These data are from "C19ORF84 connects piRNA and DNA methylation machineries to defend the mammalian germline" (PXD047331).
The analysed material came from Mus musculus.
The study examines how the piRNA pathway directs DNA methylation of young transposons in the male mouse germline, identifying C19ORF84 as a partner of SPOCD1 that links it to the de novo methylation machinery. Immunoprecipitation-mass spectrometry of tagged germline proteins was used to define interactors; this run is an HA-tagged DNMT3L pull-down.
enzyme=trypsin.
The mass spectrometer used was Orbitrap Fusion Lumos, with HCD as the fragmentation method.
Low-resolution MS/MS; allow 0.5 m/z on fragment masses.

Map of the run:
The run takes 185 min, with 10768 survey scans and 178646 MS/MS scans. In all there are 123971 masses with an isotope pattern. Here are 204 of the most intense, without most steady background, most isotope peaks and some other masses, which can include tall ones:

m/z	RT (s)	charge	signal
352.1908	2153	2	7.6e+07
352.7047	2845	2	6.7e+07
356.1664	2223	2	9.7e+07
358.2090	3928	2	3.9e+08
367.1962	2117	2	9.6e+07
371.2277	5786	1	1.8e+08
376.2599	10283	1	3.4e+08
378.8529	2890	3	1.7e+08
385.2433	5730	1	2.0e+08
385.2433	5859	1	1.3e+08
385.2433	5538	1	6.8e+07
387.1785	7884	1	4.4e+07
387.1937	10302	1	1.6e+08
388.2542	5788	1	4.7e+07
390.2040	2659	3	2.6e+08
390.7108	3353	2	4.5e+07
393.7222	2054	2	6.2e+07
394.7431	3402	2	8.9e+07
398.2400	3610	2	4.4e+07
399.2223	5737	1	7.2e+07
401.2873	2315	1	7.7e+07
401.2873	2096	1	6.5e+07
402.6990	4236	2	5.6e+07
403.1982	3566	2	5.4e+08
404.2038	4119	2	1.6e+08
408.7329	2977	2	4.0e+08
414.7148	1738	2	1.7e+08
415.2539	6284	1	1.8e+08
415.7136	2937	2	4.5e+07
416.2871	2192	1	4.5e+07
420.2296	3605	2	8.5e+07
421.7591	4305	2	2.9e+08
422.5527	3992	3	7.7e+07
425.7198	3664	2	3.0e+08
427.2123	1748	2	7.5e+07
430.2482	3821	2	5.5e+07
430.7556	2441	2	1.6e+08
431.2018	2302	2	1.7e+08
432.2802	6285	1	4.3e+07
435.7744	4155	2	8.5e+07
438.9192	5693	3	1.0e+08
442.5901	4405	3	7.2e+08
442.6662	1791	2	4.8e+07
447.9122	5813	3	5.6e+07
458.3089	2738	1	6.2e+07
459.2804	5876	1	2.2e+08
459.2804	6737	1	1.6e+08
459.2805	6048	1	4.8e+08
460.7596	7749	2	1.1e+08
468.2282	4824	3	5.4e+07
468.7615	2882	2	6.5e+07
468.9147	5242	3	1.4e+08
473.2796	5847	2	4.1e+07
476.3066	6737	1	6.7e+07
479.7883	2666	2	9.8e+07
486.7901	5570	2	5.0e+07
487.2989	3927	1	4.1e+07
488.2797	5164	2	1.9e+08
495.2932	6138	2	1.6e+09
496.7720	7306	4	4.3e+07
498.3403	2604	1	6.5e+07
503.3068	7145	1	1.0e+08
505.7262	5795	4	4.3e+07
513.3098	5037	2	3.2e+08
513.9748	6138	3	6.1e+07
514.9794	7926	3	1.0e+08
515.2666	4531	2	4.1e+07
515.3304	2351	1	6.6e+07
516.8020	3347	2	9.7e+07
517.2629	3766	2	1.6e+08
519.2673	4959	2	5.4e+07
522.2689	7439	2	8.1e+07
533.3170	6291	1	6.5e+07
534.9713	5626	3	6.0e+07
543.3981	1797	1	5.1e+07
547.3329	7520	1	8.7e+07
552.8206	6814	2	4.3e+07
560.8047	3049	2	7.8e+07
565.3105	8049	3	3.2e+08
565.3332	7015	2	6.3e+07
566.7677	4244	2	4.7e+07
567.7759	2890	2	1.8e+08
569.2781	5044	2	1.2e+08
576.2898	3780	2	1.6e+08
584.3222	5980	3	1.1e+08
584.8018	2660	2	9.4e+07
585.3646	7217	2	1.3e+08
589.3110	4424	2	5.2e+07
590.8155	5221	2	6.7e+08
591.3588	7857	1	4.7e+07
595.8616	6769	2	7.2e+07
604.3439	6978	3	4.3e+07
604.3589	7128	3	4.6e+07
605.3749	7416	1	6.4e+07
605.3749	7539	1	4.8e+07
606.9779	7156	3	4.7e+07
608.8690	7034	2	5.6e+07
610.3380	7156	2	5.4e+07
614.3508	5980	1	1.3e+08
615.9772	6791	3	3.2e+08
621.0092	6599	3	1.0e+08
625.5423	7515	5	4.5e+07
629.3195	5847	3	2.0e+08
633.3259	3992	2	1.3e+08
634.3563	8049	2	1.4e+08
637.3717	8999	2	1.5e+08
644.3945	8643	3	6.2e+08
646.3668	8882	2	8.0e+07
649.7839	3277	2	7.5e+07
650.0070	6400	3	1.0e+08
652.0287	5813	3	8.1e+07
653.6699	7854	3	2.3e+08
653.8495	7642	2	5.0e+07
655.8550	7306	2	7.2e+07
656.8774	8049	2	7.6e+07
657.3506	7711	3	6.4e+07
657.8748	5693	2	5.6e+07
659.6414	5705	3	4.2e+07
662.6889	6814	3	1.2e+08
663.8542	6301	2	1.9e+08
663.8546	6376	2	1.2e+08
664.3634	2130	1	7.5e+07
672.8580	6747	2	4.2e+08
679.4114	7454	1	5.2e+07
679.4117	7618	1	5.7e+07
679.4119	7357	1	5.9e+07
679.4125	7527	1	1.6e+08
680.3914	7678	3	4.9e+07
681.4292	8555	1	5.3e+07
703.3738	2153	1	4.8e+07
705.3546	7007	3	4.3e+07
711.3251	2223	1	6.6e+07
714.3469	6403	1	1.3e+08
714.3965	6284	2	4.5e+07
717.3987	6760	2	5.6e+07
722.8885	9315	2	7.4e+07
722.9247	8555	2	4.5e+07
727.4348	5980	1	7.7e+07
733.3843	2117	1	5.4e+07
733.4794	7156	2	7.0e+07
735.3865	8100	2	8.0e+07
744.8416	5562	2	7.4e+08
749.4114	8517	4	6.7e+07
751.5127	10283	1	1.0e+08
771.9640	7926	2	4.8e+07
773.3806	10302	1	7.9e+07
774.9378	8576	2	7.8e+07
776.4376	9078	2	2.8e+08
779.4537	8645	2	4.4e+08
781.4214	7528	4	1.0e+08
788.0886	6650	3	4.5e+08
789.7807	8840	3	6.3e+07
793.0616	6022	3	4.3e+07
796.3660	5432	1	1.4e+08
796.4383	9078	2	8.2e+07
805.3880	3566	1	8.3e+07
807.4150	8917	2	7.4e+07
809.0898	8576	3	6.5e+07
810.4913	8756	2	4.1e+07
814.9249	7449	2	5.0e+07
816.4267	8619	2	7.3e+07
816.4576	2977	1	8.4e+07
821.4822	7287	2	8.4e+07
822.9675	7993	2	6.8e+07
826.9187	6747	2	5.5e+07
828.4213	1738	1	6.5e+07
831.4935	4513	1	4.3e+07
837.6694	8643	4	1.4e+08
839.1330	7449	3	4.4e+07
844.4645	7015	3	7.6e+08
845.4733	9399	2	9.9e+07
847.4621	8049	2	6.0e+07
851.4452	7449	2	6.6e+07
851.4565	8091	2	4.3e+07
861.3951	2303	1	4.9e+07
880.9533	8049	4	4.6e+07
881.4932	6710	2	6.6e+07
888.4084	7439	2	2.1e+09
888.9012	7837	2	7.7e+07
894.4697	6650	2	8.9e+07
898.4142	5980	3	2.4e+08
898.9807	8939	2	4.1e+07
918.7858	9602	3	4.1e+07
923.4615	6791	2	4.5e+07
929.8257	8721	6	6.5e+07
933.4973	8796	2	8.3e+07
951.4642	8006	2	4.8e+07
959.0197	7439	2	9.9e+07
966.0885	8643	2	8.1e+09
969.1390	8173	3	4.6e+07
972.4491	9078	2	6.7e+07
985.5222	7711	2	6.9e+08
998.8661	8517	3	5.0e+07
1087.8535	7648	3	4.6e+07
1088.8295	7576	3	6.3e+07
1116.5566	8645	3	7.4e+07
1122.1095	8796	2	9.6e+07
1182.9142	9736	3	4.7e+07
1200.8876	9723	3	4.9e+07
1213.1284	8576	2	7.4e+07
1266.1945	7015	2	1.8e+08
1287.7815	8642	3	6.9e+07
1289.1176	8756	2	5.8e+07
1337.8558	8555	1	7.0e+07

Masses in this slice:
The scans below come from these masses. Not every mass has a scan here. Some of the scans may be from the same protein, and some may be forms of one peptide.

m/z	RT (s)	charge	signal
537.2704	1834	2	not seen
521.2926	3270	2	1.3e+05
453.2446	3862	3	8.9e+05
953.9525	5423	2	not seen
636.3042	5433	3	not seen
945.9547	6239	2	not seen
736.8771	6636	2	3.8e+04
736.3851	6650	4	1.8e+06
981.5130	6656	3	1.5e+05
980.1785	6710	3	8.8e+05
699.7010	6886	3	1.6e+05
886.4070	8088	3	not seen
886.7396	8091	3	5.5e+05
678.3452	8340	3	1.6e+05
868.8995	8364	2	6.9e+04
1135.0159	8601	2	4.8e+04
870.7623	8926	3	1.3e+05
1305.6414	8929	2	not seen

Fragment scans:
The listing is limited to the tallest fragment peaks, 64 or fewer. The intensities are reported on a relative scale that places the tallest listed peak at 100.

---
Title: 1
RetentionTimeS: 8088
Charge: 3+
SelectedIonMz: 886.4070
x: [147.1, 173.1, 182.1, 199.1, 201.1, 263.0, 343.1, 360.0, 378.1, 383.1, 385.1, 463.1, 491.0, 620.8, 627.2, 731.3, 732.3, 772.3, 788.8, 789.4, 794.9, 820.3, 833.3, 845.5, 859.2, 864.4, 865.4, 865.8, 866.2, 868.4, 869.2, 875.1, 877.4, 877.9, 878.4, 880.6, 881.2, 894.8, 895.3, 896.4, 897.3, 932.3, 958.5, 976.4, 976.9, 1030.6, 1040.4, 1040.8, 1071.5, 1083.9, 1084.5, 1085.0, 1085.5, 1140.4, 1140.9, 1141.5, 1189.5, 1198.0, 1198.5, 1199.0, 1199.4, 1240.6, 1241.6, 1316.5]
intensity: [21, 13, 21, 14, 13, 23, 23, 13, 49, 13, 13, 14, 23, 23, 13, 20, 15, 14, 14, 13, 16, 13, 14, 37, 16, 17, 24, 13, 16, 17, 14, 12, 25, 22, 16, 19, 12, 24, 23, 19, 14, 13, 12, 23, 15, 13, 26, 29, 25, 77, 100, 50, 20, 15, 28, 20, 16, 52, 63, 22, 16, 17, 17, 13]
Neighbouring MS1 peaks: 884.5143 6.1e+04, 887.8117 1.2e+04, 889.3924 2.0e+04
Explained peaks:
147.1 → y1 +K
788.8 → y13^2+
845.5 → y14^2+ +I
894.8 → y15^2+ +V
1040.8 → y17^2+ +QY
1084.5 → y18^2+ +S
1140.9 → y19^2+ +L
1198.5 → y20^2+ +D
263.0 → b2 +DM(ox)
378.1 → b3 +D
491.0 → b4 +L
360.0 → b3-18
880.6 → p-18^3+
ID: DM(ox)DLSQYVIRGDDEEWNEVLSK
Assignment confidence: strong, 90%
Next best: none in contention
From: RNA cytidine acetyltransferase (Nat10, Q8K224)

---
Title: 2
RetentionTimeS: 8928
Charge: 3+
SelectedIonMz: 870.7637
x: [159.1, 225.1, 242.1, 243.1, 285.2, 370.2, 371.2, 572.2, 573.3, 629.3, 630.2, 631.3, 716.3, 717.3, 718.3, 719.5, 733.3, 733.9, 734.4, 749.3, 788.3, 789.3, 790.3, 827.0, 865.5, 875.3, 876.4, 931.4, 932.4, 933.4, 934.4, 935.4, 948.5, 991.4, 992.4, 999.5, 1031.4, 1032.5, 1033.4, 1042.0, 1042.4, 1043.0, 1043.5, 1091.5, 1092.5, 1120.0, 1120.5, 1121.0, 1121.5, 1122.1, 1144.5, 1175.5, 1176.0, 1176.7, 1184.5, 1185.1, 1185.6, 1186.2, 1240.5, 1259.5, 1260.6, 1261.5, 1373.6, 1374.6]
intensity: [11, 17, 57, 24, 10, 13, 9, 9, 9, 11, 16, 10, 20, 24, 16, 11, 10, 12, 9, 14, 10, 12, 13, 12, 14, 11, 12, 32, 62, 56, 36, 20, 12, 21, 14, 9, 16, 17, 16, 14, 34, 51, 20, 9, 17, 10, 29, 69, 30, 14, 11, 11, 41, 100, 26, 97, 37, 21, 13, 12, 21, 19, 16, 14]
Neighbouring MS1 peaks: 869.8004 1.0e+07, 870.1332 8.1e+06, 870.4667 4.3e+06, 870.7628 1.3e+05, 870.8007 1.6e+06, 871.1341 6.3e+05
Explained peaks:
749.3 → y7
991.4 → y10 +GNA
948.5 → b8
1260.6 → b12
1373.6 → b13 +I
931.4 → b18^2+
1185.6 → b11-18
159.1 → imm. W
992.4 → y10 isotope
1261.5 → b12 isotope
1374.6 → b13 isotope
ID: SSWPLTFEPSAGIFVGNAGAM(ox)GLER
Assignment confidence: strong, 90%
Next best: none in contention
From: Collagen alpha-1(XV) chain (Col15a1, O35206)

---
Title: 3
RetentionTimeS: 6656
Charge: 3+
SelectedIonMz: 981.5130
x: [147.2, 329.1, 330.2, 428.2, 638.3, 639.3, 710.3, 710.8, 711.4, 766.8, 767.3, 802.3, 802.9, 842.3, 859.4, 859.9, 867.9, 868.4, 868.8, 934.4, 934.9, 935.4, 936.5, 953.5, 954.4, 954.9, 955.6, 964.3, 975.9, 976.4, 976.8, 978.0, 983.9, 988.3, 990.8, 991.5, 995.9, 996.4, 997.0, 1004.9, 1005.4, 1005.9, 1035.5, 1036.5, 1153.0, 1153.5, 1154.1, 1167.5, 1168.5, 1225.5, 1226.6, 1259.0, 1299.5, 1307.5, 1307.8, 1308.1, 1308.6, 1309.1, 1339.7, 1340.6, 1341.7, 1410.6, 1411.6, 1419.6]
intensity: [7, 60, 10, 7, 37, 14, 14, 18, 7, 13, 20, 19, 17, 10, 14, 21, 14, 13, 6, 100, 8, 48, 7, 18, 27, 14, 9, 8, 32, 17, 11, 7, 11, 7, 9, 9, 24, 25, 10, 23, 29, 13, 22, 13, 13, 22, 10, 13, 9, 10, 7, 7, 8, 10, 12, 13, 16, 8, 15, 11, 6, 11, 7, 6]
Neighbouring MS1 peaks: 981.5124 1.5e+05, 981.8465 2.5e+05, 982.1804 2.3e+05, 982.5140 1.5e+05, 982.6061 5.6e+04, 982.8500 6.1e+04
Explained peaks:
329.1 → y3 +PGR
428.2 → y4 +V
638.3 → y6 +PL
934.4 → y9 +PAQ
1035.5 → y10 +T
1225.5 → y11 +W(kyn)
1339.7 → y12 +N
1410.6 → y13 +A
842.3 → b7
1167.5 → b10 +PID
1419.6 → b12 +HD
710.8 → b12^2+
767.3 → b13^2+ +L
802.3 → b14^2+ +A
859.9 → b15^2+ +N
954.4 → b16^2+ +W(kyn)
1005.4 → b17^2+ +T
1153.5 → b20^2+ +PAQ
1308.1 → b23^2+ +PLV
995.9 → b17-18^2+
639.3 → y6 isotope
1036.5 → y10 isotope
1168.5 → b10 isotope
1226.6 → y11 isotope
1340.6 → y12 isotope
1411.6 → y13 isotope
ID: LEQEVSRPIDHDLANW(kyn)TPAQPLVPGR
Assignment confidence: weak, 40%
Next best: none in contention
From: Breast cancer anti-estrogen resistance protein 1 (Bcar1, Q61140), if the peptide is right

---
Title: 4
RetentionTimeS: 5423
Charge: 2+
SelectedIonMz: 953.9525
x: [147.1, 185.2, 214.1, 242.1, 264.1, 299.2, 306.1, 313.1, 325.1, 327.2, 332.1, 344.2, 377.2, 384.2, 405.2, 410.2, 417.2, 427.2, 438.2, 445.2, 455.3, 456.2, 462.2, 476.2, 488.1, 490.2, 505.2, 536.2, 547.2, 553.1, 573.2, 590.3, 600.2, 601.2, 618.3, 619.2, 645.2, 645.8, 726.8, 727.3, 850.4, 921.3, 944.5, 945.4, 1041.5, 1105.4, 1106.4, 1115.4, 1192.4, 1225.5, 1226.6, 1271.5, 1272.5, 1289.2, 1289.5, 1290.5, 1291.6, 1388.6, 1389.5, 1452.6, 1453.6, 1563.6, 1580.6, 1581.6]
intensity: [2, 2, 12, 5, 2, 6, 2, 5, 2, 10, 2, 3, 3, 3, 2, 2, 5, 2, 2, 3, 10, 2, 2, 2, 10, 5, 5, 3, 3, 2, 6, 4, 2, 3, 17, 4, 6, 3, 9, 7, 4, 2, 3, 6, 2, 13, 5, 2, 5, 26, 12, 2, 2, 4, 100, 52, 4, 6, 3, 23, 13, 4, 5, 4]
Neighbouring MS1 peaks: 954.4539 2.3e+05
Explained peaks:
536.2 → y4
850.4 → y7 +AQD
921.3 → y8 +A
1105.4 → y10 +PS
553.1 → y10^2+
1192.4 → y11 +S
1289.5 → y12 +P
645.2 → y12^2+
1452.6 → y13 +Y
726.8 → y13^2+
1580.6 → y14 +Q
214.1 → b3 +AAA
327.2 → b4 +L
455.3 → b5 +Q
618.3 → b6 +Y
1271.5 → y12-18
1272.5 → y12-17
1563.6 → y14-17
438.2 → b5-17
600.2 → b6-18
601.2 → b6-17
299.2 → a4
427.2 → a5
590.3 → a6
456.2 → b5 isotope
619.2 → b6 isotope
1106.4 → y10 isotope
1290.5 → y12 isotope
1453.6 → y13 isotope
1581.6 → y14 isotope
ID: AAALQYPSPSAAQDM(ox)VDR
Assignment confidence: very strong, 99%
Next best: none in contention
From: Breast cancer anti-estrogen resistance protein 1 (Bcar1, Q61140)

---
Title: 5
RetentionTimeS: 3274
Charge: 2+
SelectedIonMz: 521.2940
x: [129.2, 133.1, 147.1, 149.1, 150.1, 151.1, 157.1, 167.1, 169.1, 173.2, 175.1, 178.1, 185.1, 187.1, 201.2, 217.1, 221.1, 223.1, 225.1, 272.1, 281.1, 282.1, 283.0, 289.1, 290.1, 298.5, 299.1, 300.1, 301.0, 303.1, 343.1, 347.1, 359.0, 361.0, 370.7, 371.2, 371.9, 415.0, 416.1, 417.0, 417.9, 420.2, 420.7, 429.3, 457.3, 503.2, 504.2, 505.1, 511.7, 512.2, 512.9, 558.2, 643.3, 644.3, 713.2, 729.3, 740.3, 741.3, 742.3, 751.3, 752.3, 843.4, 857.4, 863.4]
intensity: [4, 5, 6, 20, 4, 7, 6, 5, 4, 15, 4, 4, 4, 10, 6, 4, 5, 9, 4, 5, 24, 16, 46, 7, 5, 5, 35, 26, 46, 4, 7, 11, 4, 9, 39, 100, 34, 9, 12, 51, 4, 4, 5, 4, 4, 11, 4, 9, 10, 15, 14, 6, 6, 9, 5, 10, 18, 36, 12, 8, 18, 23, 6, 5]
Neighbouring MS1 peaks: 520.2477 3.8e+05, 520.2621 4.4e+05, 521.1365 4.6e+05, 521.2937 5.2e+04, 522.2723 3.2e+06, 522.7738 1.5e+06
Explained peaks: none made
ID: no confident match

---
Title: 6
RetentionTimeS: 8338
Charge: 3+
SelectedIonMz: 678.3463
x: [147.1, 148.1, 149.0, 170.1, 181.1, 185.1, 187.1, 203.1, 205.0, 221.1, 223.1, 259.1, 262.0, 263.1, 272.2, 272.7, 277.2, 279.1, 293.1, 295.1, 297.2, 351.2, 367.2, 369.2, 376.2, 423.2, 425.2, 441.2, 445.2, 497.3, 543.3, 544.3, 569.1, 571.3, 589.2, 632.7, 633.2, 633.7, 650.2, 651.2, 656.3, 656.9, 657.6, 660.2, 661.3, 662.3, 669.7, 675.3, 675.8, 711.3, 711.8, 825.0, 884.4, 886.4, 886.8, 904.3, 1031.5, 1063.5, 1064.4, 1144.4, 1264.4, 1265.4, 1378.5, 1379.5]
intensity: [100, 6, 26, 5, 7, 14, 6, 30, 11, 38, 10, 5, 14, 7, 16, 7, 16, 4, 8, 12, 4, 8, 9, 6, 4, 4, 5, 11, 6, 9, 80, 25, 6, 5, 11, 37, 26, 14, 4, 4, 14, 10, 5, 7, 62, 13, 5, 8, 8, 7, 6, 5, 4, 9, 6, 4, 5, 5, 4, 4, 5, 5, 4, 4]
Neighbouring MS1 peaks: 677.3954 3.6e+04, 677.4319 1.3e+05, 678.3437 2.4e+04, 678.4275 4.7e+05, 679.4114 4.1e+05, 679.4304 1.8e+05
Explained peaks:
543.3 → y5
272.2 → y5^2+
656.3 → y6 +I
884.4 → y8 +DL
1031.5 → y9 +M(ox)
1144.4 → y10 +I
445.2 → b7^2+
1264.4 → b10 +IM(ox)D
632.7 → b10^2+
262.0 → y2 or b2
886.4 → b15^2+ or y15^2+
544.3 → y5 isotope
1265.4 → b10 isotope
ID: NM(ox)VDYHLIM(ox)DLIPAISR
Assignment confidence: very strong, 99%
Next best: none in contention
From: RNA cytidine acetyltransferase (Nat10, Q8K224)

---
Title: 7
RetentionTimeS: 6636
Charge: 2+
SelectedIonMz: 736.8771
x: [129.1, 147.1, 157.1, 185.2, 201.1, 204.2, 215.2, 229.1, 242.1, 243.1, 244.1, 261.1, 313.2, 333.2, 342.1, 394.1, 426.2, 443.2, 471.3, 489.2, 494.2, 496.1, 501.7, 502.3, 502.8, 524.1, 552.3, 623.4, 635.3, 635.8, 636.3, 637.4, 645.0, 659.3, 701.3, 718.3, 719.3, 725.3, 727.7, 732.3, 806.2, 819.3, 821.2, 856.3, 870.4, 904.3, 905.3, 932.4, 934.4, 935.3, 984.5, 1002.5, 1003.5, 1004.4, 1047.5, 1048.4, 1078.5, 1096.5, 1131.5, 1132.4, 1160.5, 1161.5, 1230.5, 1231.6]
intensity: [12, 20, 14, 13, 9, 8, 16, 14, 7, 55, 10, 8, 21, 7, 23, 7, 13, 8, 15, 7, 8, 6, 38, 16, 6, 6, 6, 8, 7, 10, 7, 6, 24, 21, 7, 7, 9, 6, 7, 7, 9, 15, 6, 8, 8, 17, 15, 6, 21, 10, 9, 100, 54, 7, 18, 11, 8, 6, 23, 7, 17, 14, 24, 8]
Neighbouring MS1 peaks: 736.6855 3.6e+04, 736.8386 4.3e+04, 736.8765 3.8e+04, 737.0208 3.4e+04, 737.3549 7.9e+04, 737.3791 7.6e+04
Explained peaks:
147.1 → y1 +K
204.2 → y2 +G
333.2 → y3 +E
496.1 → y4 +Y
659.3 → y5 +Y
806.2 → y6 +M(ox)
934.4 → y7 +Q
1047.5 → y8 +L
1160.5 → y9 +L
645.0 → y10^2+ +Q
701.3 → y11^2+ +L
185.2 → b2 +AL
313.2 → b3 +Q
426.2 → b4 +L
129.1 → y1-18
157.1 → a2
935.3 → y7 isotope
1048.4 → y8 isotope
1161.5 → y9 isotope
ID: ALQLLQM(ox)YYEGK
Assignment confidence: very strong, 99%
Next best: none in contention
From: RNA cytidine acetyltransferase (Nat10, Q8K224)

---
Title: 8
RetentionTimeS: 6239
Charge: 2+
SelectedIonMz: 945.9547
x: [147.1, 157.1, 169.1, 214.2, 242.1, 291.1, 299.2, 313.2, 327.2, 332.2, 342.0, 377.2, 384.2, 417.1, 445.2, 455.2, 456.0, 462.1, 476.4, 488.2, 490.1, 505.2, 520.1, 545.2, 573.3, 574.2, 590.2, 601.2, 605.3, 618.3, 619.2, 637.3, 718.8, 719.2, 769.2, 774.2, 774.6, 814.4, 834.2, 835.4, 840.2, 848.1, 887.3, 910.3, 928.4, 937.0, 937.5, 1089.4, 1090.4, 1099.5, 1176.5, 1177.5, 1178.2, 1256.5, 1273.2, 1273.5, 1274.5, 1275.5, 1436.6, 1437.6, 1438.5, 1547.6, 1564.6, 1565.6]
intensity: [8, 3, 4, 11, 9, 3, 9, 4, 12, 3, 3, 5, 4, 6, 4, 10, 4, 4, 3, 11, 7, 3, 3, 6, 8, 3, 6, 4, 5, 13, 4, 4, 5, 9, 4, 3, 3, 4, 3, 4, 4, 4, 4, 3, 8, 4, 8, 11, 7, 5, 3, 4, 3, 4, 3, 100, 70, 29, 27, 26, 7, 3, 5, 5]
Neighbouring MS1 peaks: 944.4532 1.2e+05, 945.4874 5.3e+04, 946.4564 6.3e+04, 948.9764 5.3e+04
Against scan 4, this peptide measures about 16.00 Da lighter. Shared peaks include scan 4's b3, b4, b5 and b6. Shifted by that mass, divided by the ion's charge: scan 4's y4 to 520.1, y7 to 834.2, y10 to 1089.4, y10^2+ to 545.2, y11 to 1176.5.
Explained peaks:
520.1 → y4
834.2 → y7 +AQD
1089.4 → y10 +PSA
545.2 → y10^2+
1176.5 → y11 +S
1273.5 → y12 +P
637.3 → y12^2+
1436.6 → y13 +Y
719.2 → y13^2+
1564.6 → y14 +Q
910.3 → y17^2+ +AAL
214.2 → b3 +AAA
327.2 → b4 +L
455.2 → b5 +Q
618.3 → b6 +Y
157.1 → y1-18
887.3 → y8-18
1547.6 → y14-17
601.2 → b6-17
299.2 → a4
488.2 → y9-18^2+ or y9-17^2+
937.0 → p-18^2+
456.0 → b5 isotope
619.2 → b6 isotope
1090.4 → y10 isotope
1274.5 → y12 isotope
1437.6 → y13 isotope
1565.6 → y14 isotope
ID: AAALQYPSPSAAQDMVDR
Assignment confidence: very strong, 99%
Next best: none in contention
From: Breast cancer anti-estrogen resistance protein 1 (Bcar1, Q61140)

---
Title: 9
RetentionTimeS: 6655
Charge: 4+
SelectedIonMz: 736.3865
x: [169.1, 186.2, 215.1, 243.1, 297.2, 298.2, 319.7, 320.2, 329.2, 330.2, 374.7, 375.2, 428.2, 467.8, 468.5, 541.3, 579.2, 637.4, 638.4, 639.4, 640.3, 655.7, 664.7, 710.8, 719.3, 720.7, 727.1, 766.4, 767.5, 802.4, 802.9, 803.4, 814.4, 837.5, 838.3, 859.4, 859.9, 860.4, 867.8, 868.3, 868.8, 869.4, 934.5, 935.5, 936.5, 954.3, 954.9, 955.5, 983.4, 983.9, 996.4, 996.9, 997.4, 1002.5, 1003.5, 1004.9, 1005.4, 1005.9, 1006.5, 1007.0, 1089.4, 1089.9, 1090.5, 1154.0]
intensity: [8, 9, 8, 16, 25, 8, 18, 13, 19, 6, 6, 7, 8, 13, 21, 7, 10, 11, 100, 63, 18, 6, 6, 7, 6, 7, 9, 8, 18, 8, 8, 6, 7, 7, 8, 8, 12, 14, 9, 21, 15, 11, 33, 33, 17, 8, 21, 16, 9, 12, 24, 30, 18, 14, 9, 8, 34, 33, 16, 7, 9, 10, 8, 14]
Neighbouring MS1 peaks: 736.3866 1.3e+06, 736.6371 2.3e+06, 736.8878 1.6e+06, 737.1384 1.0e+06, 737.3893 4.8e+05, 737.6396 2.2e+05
Explained peaks:
329.2 → y3 +PGR
428.2 → y4 +V
541.3 → y5 +L
638.4 → y6 +P
319.7 → y6^2+
766.4 → y7 +Q
837.5 → y8 +A
934.5 → y9 +P
467.8 → y9^2+
1002.5 → y18^2+
243.1 → b2 +LE
802.4 → b14^2+
859.9 → b15^2+ +N
954.9 → b16^2+ +W(kyn)
1005.4 → b17^2+ +T
1089.4 → b19^2+ +PA
814.4 → a7
ID: LEQEVSRPIDHDLANW(kyn)TPAQPLVPGR
Assignment confidence: strong, 90%
Next best: none in contention
From: Breast cancer anti-estrogen resistance protein 1 (Bcar1, Q61140)

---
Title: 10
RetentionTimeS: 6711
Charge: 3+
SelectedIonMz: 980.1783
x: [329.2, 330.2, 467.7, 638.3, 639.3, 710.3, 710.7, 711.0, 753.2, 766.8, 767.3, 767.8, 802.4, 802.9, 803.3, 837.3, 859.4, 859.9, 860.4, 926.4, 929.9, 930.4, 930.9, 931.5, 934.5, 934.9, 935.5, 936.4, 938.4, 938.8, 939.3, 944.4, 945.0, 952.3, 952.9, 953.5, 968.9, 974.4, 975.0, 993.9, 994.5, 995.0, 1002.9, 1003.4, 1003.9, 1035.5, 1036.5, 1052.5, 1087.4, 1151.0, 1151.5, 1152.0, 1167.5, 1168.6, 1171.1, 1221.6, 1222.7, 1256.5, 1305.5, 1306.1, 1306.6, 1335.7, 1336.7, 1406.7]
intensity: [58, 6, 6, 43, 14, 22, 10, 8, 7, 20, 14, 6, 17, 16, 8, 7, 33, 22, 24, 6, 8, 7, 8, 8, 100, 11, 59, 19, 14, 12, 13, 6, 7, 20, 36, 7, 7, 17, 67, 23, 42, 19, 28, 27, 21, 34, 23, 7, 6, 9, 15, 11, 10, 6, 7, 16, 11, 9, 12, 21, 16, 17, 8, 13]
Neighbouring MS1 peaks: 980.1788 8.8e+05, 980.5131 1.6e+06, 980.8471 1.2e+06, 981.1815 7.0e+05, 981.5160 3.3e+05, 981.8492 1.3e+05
Against scan 9, this peptide measures about 4.00 Da lighter. The peaks in common include scan 9's b14^2+, b15^2+, y3, y6, y8, y9 and y9^2+. Shifted by that mass, divided by the ion's charge: that scan's b16^2+ to 952.9.
Explained peaks:
329.2 → y3 +PGR
638.3 → y6 +PLV
837.3 → y8 +AQ
934.5 → y9 +P
467.7 → y9^2+
1035.5 → y10 +T
1221.6 → y11 +W
1335.7 → y12 +N
1406.7 → y13 +A
1171.1 → y21^2+
1052.5 → b9
1167.5 → b10 +D
710.3 → b12^2+ +HD
766.8 → b13^2+ +L
802.4 → b14^2+ +A
859.4 → b15^2+ +N
952.9 → b16^2+ +W
1002.9 → b17^2+ +T
1151.5 → b20^2+ +PAQ
1256.5 → b22^2+ +PL
1306.1 → b23^2+ +V
934.9 → y17-18^2+
993.9 → b17-18^2+
974.4 → p-18^3+
639.3 → y6 isotope
1036.5 → y10 isotope
1168.6 → b10 isotope
1222.7 → y11 isotope
1336.7 → y12 isotope
ID: LEQEVSRPIDHDLANWTPAQPLVPGR
Assignment confidence: very strong, 99%
Next best: none in contention
From: Breast cancer anti-estrogen resistance protein 1 (Bcar1, Q61140)

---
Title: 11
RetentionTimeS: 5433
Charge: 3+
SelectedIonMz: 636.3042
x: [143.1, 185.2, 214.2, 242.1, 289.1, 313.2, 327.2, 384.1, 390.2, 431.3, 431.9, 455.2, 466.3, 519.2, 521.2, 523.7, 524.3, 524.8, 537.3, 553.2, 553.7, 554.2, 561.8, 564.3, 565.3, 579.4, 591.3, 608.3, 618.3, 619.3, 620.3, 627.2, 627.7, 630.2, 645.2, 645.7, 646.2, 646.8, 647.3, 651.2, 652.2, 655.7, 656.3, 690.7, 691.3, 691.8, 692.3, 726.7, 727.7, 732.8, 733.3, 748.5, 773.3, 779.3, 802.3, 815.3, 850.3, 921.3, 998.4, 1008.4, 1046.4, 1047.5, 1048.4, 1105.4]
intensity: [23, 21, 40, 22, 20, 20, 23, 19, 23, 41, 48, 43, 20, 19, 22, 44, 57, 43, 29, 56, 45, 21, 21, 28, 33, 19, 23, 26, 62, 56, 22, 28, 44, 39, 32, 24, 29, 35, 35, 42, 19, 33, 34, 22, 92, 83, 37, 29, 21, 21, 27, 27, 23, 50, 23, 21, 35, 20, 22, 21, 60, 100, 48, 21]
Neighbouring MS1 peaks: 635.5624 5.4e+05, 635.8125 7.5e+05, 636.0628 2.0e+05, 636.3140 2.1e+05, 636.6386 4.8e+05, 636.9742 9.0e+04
The same neutral mass as scan 4, at another charge and at about the same time. The peaks in common include scan 4's b5, b6, y7, y8, y10, y10^2+, y12^2+ and y13^2+.
Explained peaks:
651.2 → y5
779.3 → y6 +Q
390.2 → y6^2+
850.3 → y7 +A
921.3 → y8 +A
1008.4 → y9 +S
1105.4 → y10 +P
553.2 → y10^2+
645.2 → y12^2+ +PS
726.7 → y13^2+ +Y
143.1 → b2 +AA
214.2 → b3 +A
327.2 → b4 +L
455.2 → b5 +Q
618.3 → b6 +Y
802.3 → b8 +PS
565.3 → b12^2+
519.2 → y4-17
652.2 → y5 isotope
ID: AAALQYPSPSAAQDM(ox)VDR
Assignment confidence: very strong, 99%
Next best: none in contention
From: Breast cancer anti-estrogen resistance protein 1 (Bcar1, Q61140)

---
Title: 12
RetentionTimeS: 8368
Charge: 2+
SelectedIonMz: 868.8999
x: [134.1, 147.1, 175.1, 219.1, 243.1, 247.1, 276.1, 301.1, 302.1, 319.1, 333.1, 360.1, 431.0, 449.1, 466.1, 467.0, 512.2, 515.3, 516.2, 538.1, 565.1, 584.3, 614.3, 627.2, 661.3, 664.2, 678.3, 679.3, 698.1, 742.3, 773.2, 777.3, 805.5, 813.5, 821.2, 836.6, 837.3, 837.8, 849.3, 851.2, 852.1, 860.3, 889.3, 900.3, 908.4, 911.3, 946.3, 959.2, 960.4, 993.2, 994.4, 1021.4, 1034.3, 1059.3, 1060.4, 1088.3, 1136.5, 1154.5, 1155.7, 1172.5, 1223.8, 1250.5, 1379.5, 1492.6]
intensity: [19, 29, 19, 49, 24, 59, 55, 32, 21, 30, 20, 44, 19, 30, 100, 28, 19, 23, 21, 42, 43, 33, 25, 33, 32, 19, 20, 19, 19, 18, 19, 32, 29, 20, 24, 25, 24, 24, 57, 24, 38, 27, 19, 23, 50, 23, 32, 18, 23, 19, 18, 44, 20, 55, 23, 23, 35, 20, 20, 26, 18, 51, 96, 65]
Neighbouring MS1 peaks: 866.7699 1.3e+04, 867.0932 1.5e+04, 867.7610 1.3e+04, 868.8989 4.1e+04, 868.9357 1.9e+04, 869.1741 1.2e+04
Explained peaks:
134.1 → y1 +D
319.1 → y3 +QG
466.1 → y4 +M(ox)
565.1 → y5 +V
678.3 → y6 +L
777.3 → y7 +V
243.1 → b2 +LE
960.4 → b9
1059.3 → b10 +V
1172.5 → b11 +L
449.1 → y4-17
512.2 → b5-18
627.2 → b6-18
1154.5 → b11-18
467.0 → y4 isotope
1060.4 → b10 isotope
ID: LEGTEDLSDVLVM(ox)QGD
Assignment confidence: strong, 90%
Next best: none in contention
From: Condensin complex subunit 2 (Ncaph, Q8C156)

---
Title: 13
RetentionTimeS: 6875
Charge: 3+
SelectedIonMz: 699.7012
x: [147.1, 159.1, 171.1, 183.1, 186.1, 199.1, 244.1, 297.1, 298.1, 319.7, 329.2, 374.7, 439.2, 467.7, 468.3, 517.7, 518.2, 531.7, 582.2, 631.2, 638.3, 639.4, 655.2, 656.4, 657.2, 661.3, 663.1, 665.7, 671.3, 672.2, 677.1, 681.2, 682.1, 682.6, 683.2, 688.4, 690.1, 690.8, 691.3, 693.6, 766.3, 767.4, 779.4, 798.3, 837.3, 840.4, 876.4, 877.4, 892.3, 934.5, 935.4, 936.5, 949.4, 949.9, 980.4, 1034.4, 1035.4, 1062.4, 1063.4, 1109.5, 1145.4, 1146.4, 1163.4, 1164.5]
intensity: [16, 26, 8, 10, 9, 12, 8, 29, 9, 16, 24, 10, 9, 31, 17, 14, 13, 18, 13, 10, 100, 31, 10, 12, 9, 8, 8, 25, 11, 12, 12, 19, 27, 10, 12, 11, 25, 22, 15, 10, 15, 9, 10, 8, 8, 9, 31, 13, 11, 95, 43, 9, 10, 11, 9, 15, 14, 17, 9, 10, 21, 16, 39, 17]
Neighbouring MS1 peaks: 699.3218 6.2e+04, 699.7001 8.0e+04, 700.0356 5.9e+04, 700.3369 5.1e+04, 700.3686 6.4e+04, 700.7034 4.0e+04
Relative to scan 10, the neutral mass is about 841.43 Da lighter. Shared peaks include that scan's y3, y6, y8, y9 and y9^2+. Shifted by that mass, divided by the ion's charge: scan 10's b16^2+ to 531.7 (b9^2+ here), b17^2+ to 582.2 (b10^2+ here).
Explained peaks:
329.2 → y3 +PGR
638.3 → y6 +PLV
319.7 → y6^2+
766.3 → y7 +Q
837.3 → y8 +A
934.5 → y9 +P
467.7 → y9^2+
518.2 → y10^2+ +T
876.4 → b8
1062.4 → b9 +W
531.7 → b9^2+
1163.4 → b10 +T
582.2 → b10^2+
631.2 → b11^2+ +P
779.4 → b14^2+ +AQP
183.1 → a2
693.6 → p-18^3+
159.1 → imm. W
639.4 → y6 isotope
767.4 → y7 isotope
877.4 → b8 isotope
935.4 → y9 isotope
1063.4 → b9 isotope
1164.5 → b10 isotope
ID: PIDHDLANWTPAQPLVPGR
Assignment confidence: very strong, 99%
Next best: none in contention
From: Breast cancer anti-estrogen resistance protein 1 (Bcar1, Q61140)

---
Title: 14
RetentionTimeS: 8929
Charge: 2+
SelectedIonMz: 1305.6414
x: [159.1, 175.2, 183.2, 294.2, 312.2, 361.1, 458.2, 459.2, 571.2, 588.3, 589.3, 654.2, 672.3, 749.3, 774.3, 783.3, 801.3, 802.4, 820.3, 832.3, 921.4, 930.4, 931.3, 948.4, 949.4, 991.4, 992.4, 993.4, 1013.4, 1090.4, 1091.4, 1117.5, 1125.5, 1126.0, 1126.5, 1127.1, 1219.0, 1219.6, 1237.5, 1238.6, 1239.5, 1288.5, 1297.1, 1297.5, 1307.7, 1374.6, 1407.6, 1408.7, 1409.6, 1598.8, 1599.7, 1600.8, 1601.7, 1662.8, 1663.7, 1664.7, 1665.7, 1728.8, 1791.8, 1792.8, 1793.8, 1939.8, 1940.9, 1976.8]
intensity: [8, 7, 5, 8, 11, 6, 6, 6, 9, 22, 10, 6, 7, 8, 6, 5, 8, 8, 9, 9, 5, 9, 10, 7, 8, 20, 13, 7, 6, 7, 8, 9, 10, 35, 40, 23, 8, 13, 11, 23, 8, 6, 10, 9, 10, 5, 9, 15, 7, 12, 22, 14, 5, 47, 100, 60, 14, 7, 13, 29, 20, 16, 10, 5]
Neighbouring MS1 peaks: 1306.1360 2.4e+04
The same neutral mass as scan 2, at another charge and at about the same time. Shared peaks include that scan's b8, y7 and y10.
Explained peaks:
749.3 → y7
820.3 → y8 +A
991.4 → y10 +GN
1090.4 → y11 +V
1237.5 → y12 +F
1407.6 → y14 +GI
783.3 → y16^2+ +SA
1662.8 → y17 +P
832.3 → y17^2+
1791.8 → y18 +E
1126.0 → y22^2+
1219.0 → y23^2+ +W
361.1 → b3 +SSW
458.2 → b4 +P
571.2 → b5 +L
672.3 → b6 +T
948.4 → b8 +FE
1219.6 → y12-18
774.3 → y16-18^2+
654.2 → b6-18
801.3 → b7-18
930.4 → b8-18
802.4 → y8-18 or b7-17
1297.5 → p-17^2+
159.1 → imm. W
992.4 → y10 isotope
ID: SSWPLTFEPSAGIFVGNAGAM(ox)GLER
Assignment confidence: very strong, 99%
Next best: none in contention
From: Collagen alpha-1(XV) chain (Col15a1, O35206)

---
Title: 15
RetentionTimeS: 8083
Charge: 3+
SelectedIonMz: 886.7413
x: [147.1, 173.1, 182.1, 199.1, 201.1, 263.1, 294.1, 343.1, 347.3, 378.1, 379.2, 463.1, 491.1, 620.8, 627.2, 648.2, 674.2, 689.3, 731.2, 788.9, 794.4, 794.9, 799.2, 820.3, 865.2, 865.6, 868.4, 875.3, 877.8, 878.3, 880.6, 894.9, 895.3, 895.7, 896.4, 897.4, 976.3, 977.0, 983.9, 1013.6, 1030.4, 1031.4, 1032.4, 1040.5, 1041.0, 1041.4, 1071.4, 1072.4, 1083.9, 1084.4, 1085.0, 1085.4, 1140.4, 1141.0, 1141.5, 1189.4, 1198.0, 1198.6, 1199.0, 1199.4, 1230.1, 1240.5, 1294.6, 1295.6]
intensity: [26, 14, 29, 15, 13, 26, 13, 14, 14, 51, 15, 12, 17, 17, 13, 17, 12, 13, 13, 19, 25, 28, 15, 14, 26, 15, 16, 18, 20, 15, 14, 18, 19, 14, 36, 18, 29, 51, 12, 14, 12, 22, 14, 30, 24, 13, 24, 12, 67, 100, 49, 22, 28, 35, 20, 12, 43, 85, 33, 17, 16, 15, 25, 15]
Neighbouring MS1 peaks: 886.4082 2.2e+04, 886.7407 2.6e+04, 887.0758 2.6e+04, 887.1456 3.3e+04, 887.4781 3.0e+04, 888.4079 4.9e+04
Explained peaks:
147.1 → y1 +K
347.3 → y3 +LS
689.3 → y6 +NEV
875.3 → y7 +W
788.9 → y13^2+
895.3 → y15^2+ +VI
1040.5 → y17^2+ +QY
1084.4 → y18^2+ +S
1141.0 → y19^2+ +L
1198.0 → y20^2+ +D
799.2 → y20^3+
263.1 → b2 +DM(ox)
378.1 → b3 +D
491.1 → b4 +L
1294.6 → b11
648.2 → b11^2+
880.6 → p-18^3+
379.2 → b3 isotope
1295.6 → b11 isotope
ID: DM(ox)DLSQYVIRGDDEEWNEVLSK via the M+1 peak
Assignment confidence: very strong, 99%
Next best: none in contention
From: RNA cytidine acetyltransferase (Nat10, Q8K224)

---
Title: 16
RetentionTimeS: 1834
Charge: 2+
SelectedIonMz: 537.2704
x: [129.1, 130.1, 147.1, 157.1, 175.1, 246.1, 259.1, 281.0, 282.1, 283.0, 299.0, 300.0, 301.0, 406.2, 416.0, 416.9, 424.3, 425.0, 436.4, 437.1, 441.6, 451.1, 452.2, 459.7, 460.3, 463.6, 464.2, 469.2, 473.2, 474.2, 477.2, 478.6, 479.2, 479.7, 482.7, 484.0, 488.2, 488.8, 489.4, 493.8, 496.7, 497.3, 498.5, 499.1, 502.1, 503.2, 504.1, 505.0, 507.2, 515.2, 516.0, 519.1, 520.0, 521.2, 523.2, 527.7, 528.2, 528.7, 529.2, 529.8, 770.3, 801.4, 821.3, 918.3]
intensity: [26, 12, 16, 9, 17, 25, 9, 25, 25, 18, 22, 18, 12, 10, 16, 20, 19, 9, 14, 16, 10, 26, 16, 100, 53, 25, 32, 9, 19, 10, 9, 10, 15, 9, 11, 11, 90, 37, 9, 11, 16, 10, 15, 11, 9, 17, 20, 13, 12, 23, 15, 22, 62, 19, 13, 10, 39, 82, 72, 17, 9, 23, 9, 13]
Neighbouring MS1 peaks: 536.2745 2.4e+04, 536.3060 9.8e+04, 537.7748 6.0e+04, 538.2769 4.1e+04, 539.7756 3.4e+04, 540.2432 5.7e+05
Explained peaks: none made
ID: not identified

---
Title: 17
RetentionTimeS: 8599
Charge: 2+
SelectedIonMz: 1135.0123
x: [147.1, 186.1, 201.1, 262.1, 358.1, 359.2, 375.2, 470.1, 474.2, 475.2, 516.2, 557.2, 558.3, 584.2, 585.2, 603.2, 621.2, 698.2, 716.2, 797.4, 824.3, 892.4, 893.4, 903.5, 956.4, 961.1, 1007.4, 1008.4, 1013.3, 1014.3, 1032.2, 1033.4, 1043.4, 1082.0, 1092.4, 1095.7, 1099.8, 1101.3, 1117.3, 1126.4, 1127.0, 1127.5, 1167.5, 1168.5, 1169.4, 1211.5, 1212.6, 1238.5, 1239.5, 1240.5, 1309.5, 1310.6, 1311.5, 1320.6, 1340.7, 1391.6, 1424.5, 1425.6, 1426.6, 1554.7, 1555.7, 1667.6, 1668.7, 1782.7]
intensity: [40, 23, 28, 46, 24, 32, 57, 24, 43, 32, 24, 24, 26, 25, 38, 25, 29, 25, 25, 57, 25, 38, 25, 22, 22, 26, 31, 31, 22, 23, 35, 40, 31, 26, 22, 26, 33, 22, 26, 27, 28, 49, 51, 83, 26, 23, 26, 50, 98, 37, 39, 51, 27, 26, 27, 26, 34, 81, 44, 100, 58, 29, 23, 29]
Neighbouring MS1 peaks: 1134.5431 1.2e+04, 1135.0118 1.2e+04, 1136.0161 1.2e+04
Explained peaks:
147.1 → y1 +K
262.1 → y2 +D
375.2 → y3 +I
474.2 → y4 +V
621.2 → y5 +F
892.4 → y8 +SAL
1007.4 → y9 +D
1167.5 → y10 +C(cam)
584.2 → y10^2+
1238.5 → y11 +A
1309.5 → y12 +A
1424.5 → y13 +D
956.4 → y17^2+
201.1 → b2 +EA
359.2 → b4 +SA
603.2 → b6 +ED
716.2 → b7 +L
358.1 → y3-17
470.1 → b5-18
585.2 → b6-18
698.2 → b7-18
1013.3 → b10-18
893.4 → y8 isotope
ID: EASAEDLEDAAC(cam)DSALFVIDK
Assignment confidence: very strong, 99%
Next best: none in contention
From: Deoxynucleotidyltransferase terminal-interacting protein 2 (Dnttip2, Q8R2M2)

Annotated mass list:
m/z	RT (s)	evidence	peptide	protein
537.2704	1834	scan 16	no label	-
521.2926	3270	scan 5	no label	-
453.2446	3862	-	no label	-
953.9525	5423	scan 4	AAALQYPSPSAAQDM(ox)VDR	Bcar1
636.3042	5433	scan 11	AAALQYPSPSAAQDM(ox)VDR	Bcar1
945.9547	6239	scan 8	AAALQYPSPSAAQDMVDR	Bcar1
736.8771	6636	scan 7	ALQLLQM(ox)YYEGK	Nat10
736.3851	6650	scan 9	LEQEVSRPIDHDLANW(kyn)TPAQPLVPGR	Bcar1
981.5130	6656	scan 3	LEQEVSRPIDHDLANW(kyn)TPAQPLVPGR (only a guess)	Bcar1, if the peptide is right
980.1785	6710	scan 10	LEQEVSRPIDHDLANWTPAQPLVPGR	Bcar1
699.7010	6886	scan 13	PIDHDLANWTPAQPLVPGR	Bcar1
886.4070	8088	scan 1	DM(ox)DLSQYVIRGDDEEWNEVLSK	Nat10
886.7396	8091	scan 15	DM(ox)DLSQYVIRGDDEEWNEVLSK via the M+1 peak	Nat10
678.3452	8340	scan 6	NM(ox)VDYHLIM(ox)DLIPAISR	Nat10
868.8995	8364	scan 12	LEGTEDLSDVLVM(ox)QGD	Ncaph
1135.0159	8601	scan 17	EASAEDLEDAAC(cam)DSALFVIDK	Dnttip2
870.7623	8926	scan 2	SSWPLTFEPSAGIFVGNAGAM(ox)GLER	Col15a1
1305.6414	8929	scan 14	SSWPLTFEPSAGIFVGNAGAM(ox)GLER	Col15a1

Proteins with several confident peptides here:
- Scans 1, 6, 7 and 15: 3 peptides of RNA cytidine acetyltransferase (Nat10, Q8K224). These scans cover residues 644-655, 831-847 and 957-978 of its 1024 residues.
- Scans 4, 8, 9, 10, 11 and 13: 3 peptides of Breast cancer anti-estrogen resistance protein 1 (Bcar1, Q61140). These scans cover residues 711-736 and 836-853 of its 874 residues. Scan 3 may belong here too.